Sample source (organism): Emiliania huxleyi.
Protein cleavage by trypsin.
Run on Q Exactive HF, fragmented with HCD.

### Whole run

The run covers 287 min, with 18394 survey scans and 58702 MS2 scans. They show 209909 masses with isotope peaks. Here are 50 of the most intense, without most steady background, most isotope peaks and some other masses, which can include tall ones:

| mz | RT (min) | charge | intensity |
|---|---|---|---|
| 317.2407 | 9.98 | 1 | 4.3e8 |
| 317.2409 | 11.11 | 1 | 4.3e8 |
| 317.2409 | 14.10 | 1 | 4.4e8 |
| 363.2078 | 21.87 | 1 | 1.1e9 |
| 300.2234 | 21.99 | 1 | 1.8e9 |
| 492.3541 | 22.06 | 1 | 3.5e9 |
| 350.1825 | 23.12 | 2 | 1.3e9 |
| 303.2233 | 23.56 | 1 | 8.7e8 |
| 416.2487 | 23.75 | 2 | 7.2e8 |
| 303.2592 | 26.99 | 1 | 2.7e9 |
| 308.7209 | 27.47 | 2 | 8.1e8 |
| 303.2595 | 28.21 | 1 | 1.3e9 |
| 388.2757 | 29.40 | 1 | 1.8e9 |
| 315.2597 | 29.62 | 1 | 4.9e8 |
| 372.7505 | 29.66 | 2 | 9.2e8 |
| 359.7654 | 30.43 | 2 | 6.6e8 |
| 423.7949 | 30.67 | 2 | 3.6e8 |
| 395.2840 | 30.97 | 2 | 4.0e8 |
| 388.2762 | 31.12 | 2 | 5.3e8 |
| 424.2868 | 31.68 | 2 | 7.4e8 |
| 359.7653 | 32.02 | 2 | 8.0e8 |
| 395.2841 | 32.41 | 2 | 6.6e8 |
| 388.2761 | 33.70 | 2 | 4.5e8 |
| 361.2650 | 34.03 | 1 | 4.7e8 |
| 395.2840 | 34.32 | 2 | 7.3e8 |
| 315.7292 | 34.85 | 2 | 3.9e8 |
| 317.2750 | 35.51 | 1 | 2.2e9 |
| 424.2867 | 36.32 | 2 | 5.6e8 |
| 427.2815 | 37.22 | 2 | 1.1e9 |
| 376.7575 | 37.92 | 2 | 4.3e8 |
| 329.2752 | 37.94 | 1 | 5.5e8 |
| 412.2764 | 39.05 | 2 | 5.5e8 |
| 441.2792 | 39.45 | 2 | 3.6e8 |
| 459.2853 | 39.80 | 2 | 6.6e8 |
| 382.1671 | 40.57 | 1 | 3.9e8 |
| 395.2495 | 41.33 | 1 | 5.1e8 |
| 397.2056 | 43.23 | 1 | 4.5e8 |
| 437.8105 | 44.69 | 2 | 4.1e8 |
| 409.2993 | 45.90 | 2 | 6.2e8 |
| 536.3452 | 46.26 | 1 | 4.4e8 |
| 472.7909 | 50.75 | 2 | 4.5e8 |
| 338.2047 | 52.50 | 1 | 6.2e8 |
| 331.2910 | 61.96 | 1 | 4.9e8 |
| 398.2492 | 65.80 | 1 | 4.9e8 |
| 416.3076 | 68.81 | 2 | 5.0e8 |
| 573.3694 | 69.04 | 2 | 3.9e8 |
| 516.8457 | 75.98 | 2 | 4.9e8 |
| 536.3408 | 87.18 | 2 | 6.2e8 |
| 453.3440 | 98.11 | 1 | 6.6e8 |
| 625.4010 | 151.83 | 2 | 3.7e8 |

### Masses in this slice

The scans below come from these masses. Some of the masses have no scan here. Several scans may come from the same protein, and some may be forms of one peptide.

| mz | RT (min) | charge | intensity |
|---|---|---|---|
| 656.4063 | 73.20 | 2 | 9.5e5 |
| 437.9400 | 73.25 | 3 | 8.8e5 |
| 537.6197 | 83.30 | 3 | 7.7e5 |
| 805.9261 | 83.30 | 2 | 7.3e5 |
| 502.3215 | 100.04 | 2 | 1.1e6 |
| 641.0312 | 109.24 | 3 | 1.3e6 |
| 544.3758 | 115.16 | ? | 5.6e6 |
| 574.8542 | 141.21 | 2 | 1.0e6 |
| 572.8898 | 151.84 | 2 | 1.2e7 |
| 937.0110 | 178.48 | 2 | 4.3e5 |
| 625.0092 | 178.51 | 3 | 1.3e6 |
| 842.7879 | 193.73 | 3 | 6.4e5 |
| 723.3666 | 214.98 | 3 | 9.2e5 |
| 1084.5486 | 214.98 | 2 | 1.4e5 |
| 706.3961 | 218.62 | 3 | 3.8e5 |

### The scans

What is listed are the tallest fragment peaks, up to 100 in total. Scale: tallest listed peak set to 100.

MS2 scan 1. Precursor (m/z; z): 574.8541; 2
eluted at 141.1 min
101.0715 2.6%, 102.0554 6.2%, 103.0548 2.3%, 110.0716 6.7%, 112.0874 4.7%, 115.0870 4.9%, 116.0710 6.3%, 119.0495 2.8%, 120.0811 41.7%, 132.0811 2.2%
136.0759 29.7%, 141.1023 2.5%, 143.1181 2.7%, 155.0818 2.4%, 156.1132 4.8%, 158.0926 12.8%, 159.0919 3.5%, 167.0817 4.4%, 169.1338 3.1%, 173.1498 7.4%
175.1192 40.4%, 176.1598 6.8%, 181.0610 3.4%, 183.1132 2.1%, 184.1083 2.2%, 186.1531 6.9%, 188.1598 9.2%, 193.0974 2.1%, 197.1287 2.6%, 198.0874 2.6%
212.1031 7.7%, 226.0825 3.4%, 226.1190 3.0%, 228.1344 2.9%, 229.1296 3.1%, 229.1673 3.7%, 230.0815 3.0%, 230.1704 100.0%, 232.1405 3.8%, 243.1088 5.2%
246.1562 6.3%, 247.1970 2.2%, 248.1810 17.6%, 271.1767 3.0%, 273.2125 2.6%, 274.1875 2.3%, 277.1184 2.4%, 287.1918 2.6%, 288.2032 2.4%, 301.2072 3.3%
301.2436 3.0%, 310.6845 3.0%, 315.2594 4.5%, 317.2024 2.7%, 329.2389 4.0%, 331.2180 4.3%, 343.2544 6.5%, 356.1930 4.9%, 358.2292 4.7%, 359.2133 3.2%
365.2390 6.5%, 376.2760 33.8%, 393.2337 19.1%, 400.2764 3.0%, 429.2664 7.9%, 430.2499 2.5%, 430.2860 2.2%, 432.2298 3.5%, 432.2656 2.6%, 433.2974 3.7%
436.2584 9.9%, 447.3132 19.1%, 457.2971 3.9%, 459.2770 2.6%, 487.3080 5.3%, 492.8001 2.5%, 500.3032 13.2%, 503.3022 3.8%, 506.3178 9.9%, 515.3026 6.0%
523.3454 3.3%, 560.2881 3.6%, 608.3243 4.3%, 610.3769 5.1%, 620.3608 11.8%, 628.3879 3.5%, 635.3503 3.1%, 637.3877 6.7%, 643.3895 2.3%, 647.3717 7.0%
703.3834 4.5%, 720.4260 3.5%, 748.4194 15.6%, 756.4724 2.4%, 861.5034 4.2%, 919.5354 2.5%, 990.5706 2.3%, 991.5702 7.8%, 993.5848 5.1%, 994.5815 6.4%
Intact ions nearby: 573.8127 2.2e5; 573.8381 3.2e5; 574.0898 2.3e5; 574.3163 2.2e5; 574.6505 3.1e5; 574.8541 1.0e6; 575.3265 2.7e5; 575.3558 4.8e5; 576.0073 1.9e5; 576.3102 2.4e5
Annotated peaks: Q immonium (101.0715); R-NH3 immonium (112.0874); Y immonium (136.0759); y1-NH3 (158.0926); y1 (175.1192); whole tag (230.1704); y2-NH3 (271.1767); y2 (288.2032); int. LNQ (356.1930); a1 (365.2390); b1 (393.2337); b2 (506.3178); b3 (620.3608); y5 (643.3895); a4 (720.4260); b4 (748.4194); y6 (756.4724); b5 (861.5034)
First choice: [TMT6plex]-YLNQLLR
Match probability: 65%
Next best: another sequence or form, probability 35%

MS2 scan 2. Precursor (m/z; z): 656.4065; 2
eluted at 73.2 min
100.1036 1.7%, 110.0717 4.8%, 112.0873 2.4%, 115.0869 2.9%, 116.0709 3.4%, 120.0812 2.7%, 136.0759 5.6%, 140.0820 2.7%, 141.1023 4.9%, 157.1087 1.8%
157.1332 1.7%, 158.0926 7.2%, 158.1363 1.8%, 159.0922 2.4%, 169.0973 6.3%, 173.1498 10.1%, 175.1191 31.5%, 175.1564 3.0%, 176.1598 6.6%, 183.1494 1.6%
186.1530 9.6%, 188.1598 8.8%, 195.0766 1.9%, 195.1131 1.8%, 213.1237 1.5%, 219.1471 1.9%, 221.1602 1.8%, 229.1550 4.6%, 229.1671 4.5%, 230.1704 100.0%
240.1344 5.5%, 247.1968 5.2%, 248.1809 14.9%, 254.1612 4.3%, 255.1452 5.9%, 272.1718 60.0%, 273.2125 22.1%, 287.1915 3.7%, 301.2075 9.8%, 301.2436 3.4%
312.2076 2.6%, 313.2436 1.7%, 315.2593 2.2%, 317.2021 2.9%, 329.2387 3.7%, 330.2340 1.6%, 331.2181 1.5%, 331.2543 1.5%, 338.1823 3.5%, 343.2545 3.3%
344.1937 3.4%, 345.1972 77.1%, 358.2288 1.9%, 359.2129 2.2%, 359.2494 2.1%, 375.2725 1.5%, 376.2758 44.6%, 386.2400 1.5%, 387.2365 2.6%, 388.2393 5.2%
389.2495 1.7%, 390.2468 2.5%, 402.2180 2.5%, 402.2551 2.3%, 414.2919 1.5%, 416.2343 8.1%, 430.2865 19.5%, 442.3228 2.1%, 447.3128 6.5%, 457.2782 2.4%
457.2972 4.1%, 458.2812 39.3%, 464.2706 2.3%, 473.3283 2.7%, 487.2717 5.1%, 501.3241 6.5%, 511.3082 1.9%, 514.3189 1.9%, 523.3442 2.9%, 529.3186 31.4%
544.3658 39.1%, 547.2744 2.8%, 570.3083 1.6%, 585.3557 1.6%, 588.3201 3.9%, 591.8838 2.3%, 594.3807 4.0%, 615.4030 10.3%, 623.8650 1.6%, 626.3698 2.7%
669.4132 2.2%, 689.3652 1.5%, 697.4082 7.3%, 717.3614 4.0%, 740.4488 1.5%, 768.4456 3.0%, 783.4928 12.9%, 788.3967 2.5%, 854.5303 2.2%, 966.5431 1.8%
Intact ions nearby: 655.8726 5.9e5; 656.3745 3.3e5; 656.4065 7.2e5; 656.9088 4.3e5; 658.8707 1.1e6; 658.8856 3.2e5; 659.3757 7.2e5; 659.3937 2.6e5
Annotated peaks: whole tag (230.1704); int. APA (240.1344); a1 (317.2021); b1 (345.1972); y1-NH3 (359.2494); y1 (376.2758); a2 (430.2865); y2 (447.3128); b2 (458.2812); a3 (501.3241); b3-H2O (511.3082); b3 (529.3186); y3 (544.3658); y4 (615.4030); b4 (626.3698); y5-NH3 (669.4132); b5 (697.4082); a6 (740.4488); b6 (768.4456); y6 (783.4928); y7 (854.5303)
First choice: [TMT6plex]-DLAPAAPAK[TMT6plex]
Match probability: 99%
Probably co-isolated: [TMT6plex]-DAATEAFK[TMT6plex], charge 2, m/z 655.87; its peaks: b2 (416.2343); b3 (487.2717); y2 (523.3442); b4 (588.3201); y3 (594.3807); b5 (717.3614); b6 (788.3967); y7 (966.5431)

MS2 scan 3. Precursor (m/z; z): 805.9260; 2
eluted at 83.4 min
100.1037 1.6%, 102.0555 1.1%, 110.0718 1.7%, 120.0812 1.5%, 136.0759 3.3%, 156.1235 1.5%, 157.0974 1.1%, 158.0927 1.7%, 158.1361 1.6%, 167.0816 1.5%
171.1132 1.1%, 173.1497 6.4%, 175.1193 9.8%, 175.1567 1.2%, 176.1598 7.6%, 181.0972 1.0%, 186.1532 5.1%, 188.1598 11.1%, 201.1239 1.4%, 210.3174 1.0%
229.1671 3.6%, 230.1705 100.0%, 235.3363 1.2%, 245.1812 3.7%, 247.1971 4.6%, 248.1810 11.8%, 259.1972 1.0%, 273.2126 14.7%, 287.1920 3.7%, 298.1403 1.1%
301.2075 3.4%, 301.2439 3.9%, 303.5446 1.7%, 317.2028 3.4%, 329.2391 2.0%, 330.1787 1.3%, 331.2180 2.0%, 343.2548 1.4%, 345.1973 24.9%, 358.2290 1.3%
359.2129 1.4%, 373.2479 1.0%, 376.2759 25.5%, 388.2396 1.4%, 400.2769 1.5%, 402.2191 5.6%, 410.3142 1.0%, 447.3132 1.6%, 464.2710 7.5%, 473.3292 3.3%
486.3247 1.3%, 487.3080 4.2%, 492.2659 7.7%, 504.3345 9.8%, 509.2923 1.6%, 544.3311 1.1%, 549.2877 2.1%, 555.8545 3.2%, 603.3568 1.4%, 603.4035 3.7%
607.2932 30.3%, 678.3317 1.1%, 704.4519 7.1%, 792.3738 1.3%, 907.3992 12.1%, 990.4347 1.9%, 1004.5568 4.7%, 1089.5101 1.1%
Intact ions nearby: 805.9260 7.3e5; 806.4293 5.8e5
Annotated peaks: F immonium (120.0812); whole tag (230.1705); a1 (317.2028); b1 (345.1973); y1 (376.2759); a2 (464.2710); y2-H2O (486.3247); y2-NH3 (487.3080); b2 (492.2659); y2 (504.3345); y3 (603.4035); b3 (607.2932); b4 (678.3317); y4 (704.4519); b5 (792.3738); b6 (907.3992); b7-H2O (990.4347); y7 (1004.5568); b8-H2O (1089.5101)
First choice: [TMT6plex]-DFDANDTVQK[TMT6plex]
Match probability: 99%

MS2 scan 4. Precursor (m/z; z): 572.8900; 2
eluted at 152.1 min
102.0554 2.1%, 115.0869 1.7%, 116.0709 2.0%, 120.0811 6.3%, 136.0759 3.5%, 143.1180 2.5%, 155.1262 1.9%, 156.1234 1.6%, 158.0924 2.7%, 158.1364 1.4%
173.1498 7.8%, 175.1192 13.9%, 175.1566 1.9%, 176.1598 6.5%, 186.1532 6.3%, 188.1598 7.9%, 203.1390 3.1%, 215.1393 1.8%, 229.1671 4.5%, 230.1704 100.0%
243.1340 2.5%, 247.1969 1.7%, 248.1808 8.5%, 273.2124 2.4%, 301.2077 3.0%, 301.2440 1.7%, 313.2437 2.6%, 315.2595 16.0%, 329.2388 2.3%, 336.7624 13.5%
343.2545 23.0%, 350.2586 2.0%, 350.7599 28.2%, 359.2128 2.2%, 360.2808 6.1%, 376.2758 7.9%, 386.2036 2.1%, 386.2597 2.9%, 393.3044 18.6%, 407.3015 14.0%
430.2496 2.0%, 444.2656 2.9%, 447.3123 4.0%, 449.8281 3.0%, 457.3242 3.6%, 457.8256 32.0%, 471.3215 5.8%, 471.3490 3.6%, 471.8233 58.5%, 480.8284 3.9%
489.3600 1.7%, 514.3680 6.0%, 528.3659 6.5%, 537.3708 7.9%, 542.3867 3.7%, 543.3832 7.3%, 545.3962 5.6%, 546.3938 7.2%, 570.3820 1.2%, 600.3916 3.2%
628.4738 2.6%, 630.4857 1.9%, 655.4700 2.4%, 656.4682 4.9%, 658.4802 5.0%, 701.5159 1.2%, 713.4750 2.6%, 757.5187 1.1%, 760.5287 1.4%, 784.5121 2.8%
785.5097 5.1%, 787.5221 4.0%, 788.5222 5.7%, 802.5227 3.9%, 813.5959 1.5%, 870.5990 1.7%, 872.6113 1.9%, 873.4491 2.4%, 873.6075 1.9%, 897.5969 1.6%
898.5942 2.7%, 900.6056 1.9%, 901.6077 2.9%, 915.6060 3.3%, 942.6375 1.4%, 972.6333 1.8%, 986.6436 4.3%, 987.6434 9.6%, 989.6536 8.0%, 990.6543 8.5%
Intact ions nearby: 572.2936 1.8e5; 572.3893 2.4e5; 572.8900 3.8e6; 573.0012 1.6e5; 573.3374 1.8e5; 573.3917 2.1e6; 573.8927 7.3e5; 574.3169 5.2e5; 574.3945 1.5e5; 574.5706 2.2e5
Annotated peaks: nothing assigned
First choice: not identified

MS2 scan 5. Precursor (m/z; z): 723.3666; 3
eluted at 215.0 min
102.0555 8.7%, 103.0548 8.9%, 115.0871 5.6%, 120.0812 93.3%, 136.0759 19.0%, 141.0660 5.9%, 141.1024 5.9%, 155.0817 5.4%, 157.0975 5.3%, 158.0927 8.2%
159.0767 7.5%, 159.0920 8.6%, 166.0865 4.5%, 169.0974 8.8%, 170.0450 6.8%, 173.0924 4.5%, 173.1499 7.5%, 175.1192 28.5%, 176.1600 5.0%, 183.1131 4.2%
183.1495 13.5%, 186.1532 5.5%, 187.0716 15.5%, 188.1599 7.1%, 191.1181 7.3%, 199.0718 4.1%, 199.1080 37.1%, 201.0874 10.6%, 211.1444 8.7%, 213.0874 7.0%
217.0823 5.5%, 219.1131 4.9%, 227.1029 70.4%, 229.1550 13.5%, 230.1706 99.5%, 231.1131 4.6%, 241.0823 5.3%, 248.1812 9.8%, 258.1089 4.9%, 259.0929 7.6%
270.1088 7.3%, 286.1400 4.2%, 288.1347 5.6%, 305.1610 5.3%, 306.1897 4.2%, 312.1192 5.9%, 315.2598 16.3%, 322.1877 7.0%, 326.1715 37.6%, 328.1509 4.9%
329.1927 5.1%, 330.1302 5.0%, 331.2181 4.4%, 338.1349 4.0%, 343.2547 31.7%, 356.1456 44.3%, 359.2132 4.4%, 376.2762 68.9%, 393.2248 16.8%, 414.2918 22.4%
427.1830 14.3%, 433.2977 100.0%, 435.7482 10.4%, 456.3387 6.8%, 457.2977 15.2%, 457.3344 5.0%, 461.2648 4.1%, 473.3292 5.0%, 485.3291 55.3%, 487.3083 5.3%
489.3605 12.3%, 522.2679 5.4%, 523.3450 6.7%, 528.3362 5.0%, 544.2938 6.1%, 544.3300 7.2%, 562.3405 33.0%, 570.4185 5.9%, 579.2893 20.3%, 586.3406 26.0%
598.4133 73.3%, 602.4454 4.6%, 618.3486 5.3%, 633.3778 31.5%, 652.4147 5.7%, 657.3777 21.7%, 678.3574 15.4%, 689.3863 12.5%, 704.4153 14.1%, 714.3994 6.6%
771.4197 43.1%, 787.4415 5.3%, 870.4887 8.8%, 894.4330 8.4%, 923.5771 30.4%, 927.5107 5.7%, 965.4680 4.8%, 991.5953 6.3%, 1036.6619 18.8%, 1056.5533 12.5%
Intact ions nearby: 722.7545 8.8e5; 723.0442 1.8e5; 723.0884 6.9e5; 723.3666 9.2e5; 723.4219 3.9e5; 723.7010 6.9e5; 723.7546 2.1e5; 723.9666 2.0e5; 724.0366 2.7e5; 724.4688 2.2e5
Annotated peaks: E immonium (102.0555); F immonium (120.0812); y1-NH3 (158.0927); y1 (175.1192); whole tag (230.1706); int. GEA (258.1089); int. VGE (286.1400); y2-NH3 (305.1610); a1 (315.2598); y2 (322.1877); b1 (343.2547); y3 (393.2248); b2 (457.2977); y4 (522.2679); y5 (579.2893); b3 (586.3406); b4 (657.3777); y6 (678.3574); b5 (771.4197); b6 (870.4887); y8 (894.4330); b7 (927.5107); y9 (965.4680); b8 (1056.5533)
First choice: [TMT6plex]-INEANVGEFASEVGEAFR
Match probability: 99%

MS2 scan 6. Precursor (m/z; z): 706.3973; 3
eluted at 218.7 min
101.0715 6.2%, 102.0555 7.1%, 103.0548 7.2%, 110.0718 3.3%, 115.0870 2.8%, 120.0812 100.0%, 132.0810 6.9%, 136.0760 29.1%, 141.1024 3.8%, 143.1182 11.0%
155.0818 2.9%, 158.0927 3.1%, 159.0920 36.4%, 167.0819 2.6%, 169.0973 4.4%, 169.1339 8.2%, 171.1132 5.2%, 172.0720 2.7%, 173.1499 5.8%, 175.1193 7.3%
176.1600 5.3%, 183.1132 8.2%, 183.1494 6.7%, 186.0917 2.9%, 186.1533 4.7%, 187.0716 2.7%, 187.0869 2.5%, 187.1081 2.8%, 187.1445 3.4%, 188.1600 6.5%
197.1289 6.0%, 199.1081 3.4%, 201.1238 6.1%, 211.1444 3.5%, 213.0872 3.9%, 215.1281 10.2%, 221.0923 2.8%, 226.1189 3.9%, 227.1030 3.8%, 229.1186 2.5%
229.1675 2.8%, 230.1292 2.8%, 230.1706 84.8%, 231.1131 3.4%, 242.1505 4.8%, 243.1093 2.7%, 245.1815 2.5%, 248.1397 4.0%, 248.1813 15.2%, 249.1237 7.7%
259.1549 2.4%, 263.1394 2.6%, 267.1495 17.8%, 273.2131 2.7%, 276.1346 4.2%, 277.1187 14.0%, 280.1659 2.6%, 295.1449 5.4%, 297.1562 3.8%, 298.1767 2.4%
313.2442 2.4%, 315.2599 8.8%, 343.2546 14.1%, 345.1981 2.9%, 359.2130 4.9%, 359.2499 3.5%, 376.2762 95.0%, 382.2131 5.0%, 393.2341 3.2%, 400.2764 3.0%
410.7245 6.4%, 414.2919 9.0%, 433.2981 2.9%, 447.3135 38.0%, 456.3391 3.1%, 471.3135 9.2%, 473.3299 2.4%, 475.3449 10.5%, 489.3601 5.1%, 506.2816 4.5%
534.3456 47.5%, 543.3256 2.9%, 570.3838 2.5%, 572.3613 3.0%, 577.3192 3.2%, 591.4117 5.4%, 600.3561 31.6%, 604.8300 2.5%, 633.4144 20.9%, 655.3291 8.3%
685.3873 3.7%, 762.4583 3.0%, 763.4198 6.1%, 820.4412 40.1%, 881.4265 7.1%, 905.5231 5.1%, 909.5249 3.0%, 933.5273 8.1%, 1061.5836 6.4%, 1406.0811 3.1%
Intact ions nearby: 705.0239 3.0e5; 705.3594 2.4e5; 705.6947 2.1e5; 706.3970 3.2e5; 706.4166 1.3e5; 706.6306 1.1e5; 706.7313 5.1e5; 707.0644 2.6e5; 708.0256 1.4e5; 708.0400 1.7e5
Annotated peaks: Q immonium (101.0715); E immonium (102.0555); F immonium (120.0812); Y immonium (136.0760); int. GL-CO (143.1182); int. VS-H2O (169.0973); int. GL (171.1132); int. GE (187.0716); int. VS (187.1081); int. EV-CO (201.1238); int. YG (221.0923); int. EV (229.1186); whole tag (230.1706); int. LQ (242.1505); int. QF-CO (248.1397); int. FE-CO (249.1237); int. FF-CO (267.1495); int. QF (276.1346); int. FE (277.1187); int. FF (295.1449); a1 (315.2599); b1 (343.2546); y1-NH3 (359.2499); y1 (376.2762); b2 (414.2919); y2 (447.3135); b3 (471.3135); y3 (534.3456); a4 (572.3613); b4 (600.3561); y4 (633.4144); y5 (762.4583); b5 (763.4198); b6 (820.4412); y6 (909.5249); b7 (933.5273); b8 (1061.5836)
First choice: [TMT6plex]-LAGEYGLQFFEVSAK[TMT6plex]
Match probability: 99%

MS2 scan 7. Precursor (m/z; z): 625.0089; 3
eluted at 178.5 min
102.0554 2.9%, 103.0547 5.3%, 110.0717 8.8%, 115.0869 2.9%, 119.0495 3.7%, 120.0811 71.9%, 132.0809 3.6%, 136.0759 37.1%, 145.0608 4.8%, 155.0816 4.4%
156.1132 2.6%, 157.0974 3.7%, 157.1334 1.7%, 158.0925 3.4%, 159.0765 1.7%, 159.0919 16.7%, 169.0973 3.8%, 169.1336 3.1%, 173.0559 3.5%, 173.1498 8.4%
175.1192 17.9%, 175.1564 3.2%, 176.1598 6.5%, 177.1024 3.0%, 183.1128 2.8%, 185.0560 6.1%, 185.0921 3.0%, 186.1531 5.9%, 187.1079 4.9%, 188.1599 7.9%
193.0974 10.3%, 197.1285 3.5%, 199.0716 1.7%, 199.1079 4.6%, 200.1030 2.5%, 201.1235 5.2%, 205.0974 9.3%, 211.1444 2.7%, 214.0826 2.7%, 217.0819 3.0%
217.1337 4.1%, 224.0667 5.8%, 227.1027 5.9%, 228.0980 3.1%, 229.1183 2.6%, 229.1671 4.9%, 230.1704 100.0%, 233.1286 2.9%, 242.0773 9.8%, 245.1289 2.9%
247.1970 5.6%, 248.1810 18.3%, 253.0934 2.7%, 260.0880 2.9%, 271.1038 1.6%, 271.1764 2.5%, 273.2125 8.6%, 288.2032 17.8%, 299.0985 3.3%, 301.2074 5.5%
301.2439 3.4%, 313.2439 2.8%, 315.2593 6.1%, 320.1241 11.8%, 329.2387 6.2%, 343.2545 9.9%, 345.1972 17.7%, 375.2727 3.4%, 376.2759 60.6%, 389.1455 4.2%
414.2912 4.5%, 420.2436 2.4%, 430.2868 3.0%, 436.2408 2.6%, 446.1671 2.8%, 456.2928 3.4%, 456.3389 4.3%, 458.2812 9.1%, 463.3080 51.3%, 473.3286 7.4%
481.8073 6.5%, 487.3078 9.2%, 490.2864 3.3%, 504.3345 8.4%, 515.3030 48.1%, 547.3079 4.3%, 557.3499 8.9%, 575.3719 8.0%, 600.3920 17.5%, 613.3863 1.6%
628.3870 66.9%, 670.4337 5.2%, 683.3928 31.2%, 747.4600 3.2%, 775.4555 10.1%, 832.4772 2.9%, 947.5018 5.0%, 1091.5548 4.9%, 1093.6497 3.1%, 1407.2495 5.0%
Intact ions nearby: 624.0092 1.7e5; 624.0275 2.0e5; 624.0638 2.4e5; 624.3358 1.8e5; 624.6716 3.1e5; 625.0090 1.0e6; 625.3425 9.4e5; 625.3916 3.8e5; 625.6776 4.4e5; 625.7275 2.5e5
Annotated peaks: F immonium (120.0811); Y immonium (136.0759); int. SG (145.0608); int. GV (157.0974); int. GD (173.0559); int. FG-CO (177.1024); int. FG (205.0974); whole tag (230.1704); int. GDS-H2O (242.0773); int. GDS (260.0880); int. FGD (320.1241); b1 (345.1972); y1 (376.2759); y6^2 (420.2436); a2 (430.2868); b2 (458.2812); y2 (463.3080); a3 (487.3078); b3 (515.3030); a4 (600.3920); b4 (628.3870); y4 (683.3928); a5 (747.4600); b5 (775.4555); b6 (832.4772); b7 (947.5018); b9 (1091.5548)
First choice: [TMT6plex]-DLGIFGDSGVGYSK[TMT6plex]
Match probability: 99%

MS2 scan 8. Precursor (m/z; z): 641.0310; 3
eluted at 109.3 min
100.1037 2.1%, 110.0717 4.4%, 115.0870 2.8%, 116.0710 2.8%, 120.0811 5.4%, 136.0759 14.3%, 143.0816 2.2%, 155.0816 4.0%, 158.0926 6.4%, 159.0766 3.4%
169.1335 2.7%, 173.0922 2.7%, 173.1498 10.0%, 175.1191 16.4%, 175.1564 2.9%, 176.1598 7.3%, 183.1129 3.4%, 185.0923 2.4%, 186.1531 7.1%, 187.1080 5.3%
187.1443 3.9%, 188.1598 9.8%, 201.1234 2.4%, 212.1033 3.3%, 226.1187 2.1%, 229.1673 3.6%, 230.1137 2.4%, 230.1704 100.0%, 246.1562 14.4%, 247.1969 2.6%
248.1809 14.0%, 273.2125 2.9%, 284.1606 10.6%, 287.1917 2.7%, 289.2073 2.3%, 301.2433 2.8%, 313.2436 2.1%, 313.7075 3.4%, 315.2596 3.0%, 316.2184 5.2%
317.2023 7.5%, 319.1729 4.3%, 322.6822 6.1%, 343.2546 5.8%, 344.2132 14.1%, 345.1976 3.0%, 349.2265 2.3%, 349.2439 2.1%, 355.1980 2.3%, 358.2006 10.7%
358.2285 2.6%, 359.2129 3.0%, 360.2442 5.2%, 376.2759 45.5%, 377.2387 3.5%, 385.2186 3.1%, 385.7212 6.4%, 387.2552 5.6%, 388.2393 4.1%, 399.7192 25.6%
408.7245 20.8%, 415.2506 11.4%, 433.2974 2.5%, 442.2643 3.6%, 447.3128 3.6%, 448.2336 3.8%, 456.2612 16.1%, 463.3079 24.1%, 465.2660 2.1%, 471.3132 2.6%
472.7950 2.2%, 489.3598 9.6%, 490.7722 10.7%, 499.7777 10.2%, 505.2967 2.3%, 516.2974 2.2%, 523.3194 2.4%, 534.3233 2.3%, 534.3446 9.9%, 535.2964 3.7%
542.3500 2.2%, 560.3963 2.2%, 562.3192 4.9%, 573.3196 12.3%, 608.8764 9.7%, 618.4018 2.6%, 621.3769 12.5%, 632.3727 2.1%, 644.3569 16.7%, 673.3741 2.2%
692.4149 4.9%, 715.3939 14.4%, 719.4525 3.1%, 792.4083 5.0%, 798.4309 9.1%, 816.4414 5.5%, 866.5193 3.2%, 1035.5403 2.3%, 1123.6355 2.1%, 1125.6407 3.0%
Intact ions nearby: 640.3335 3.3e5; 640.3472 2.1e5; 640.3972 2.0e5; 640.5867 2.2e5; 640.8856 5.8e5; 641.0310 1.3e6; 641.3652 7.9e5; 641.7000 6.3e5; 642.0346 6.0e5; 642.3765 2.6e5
Annotated peaks: int. ASA-H2O (212.1033); int. ASA (230.1137); whole tag (230.1704); b1 (287.1917); b2 (358.2285); y1 (376.2759); y2 (463.3079); b4 (516.2974); y3 (534.3446); b5 (573.3196); y4 (621.3769); b6 (644.3569); y5 (692.4149); b7 (715.3939); b8-H2O (798.4309); b8 (816.4414)
First choice: [TMT6plex]-GASAGAATLSAAAASASK[TMT6plex]
Match probability: 99%

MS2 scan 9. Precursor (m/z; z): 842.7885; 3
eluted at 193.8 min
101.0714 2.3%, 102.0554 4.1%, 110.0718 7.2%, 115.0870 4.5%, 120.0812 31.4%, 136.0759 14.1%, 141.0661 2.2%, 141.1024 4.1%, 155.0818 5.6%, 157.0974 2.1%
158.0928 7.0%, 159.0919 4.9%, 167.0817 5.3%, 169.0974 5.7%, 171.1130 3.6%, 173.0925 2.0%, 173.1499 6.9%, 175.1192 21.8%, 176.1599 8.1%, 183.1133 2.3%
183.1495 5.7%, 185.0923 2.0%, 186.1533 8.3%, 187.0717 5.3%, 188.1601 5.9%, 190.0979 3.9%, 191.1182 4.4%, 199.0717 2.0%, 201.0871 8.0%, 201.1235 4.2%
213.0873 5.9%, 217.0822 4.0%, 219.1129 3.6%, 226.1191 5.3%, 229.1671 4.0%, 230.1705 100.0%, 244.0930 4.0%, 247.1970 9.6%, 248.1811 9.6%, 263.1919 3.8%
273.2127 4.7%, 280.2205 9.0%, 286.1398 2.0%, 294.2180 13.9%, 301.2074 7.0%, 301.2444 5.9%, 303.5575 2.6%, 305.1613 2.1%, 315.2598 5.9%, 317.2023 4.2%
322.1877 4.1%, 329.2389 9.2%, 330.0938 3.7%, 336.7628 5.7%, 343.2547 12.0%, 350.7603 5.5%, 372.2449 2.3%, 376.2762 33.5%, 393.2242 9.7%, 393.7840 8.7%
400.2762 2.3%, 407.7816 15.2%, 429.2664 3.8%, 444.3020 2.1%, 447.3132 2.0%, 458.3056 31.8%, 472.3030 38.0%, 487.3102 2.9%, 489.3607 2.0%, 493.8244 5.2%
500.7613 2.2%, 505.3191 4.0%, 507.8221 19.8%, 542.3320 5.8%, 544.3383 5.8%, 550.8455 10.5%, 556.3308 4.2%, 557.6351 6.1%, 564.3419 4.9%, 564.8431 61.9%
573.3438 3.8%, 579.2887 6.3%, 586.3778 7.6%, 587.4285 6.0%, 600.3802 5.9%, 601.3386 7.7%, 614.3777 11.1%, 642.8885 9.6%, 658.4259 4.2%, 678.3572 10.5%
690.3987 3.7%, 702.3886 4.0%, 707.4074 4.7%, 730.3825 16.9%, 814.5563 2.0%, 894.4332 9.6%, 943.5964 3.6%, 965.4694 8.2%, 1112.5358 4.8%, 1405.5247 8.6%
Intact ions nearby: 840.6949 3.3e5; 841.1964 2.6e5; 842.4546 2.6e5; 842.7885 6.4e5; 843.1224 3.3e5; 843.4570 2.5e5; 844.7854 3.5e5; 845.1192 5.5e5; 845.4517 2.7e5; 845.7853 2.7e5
Annotated peaks: E immonium (102.0554); F immonium (120.0812); y1-NH3 (158.0928); y1 (175.1192); whole tag (230.1705); int. VGE (286.1398); b1^2 (294.2180); y2-NH3 (305.1613); y2 (322.1877); b2^2 (350.7603); y3 (393.2242); b3^2 (407.7816); b4^2 (472.3030); b5^2 (507.8221); b6-NH3^2 (556.3308); b6^2 (564.8431); y5 (579.2887); b1 (587.4285); b7^2 (614.3777); b8^2 (642.8885); y6 (678.3572); b9^2 (707.4074); b3 (814.5563); y8 (894.4332); b4 (943.5964); y9 (965.4694); y10 (1112.5358)
First choice: [TMT6plex]-K[TMT6plex]INEANVGEFASEVGEAFR selected as M+1
Match probability: 99%

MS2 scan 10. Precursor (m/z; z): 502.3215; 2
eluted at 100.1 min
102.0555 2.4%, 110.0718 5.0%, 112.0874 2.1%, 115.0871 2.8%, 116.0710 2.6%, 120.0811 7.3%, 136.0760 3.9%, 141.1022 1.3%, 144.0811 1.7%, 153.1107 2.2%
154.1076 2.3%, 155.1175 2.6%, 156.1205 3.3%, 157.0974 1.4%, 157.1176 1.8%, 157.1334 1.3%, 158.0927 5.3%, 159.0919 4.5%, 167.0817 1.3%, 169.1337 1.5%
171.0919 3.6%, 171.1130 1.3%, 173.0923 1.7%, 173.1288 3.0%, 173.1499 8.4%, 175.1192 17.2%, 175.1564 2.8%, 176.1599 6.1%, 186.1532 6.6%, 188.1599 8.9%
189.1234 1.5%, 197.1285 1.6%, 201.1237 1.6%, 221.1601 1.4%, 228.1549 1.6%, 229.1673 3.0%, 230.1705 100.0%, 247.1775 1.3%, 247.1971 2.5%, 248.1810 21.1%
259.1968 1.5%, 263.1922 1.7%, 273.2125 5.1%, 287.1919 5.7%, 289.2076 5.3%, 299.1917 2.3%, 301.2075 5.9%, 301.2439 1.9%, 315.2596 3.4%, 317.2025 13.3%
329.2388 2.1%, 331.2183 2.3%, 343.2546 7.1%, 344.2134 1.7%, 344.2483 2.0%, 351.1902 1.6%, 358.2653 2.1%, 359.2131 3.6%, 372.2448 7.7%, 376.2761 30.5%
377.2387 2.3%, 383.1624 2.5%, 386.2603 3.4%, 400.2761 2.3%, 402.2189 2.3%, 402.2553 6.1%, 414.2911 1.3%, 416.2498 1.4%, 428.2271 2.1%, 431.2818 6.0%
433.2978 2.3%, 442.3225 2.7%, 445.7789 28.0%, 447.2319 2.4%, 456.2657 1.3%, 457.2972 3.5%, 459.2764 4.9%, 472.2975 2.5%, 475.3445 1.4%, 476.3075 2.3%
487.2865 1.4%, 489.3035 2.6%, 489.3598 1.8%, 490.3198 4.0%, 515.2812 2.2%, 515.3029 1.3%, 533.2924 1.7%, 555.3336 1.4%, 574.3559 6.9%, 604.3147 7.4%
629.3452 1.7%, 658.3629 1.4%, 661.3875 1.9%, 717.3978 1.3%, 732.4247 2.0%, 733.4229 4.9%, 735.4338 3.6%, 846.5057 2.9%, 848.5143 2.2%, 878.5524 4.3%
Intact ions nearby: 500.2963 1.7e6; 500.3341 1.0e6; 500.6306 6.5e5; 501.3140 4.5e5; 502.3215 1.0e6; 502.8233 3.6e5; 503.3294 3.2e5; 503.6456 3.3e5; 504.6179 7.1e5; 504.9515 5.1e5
Annotated peaks: nothing assigned
First choice: unknown

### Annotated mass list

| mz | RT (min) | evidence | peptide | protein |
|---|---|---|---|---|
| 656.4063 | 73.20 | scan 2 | [TMT6plex]-DLAPAAPAK[TMT6plex] | Uncharacterized protein (R1ECN5) |
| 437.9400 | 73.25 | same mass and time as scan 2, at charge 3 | [TMT6plex]-DLAPAAPAK[TMT6plex] | Uncharacterized protein (R1ECN5) |
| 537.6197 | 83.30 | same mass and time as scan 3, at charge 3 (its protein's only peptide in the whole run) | [TMT6plex]-DFDANDTVQK[TMT6plex] | Uncharacterized protein (R1DQ82) (rests on one peptide) |
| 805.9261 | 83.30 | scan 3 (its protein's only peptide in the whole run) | [TMT6plex]-DFDANDTVQK[TMT6plex] | Uncharacterized protein (R1DQ82) (rests on one peptide) |
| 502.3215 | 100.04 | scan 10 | unknown | - |
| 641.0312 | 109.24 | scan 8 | [TMT6plex]-GASAGAATLSAAAASASK[TMT6plex] | Uncharacterized protein (R1ECN5) |
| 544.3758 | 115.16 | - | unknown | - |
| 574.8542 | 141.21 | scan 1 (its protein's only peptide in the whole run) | [TMT6plex]-YLNQLLR (uncertain) | Phosphoribosyltransferase domain-containing protein (A0A7S3W3I0), if the peptide is right (rests on one peptide) |
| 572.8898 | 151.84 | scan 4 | unknown | - |
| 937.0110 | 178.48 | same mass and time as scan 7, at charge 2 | [TMT6plex]-DLGIFGDSGVGYSK[TMT6plex] | ShKT domain-containing protein (R1DYN2) |
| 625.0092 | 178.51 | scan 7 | [TMT6plex]-DLGIFGDSGVGYSK[TMT6plex] | ShKT domain-containing protein (R1DYN2) |
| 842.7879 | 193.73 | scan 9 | [TMT6plex]-K[TMT6plex]INEANVGEFASEVGEAFR selected as M+1 | ShKT domain-containing protein (R1DYN2) |
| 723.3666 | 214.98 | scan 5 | [TMT6plex]-INEANVGEFASEVGEAFR | ShKT domain-containing protein (R1DYN2) |
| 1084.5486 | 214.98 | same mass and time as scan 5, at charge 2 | [TMT6plex]-INEANVGEFASEVGEAFR | ShKT domain-containing protein (R1DYN2) |
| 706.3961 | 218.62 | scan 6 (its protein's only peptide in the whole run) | [TMT6plex]-LAGEYGLQFFEVSAK[TMT6plex] | Rab8 (rests on one peptide) |

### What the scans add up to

- Scans 2 and 8: 2 peptides of Uncharacterized protein (EMIHUDRAFT_118329, R1ECN5). These scans cover residues 120-128 and 234-251 of its 424 residues.
- Scans 5, 7 and 9: 3 peptides of ShKT domain-containing protein (EMIHUDRAFT_242726, R1DYN2). These scans cover residues 105-118 and 136-154 of its 162 residues.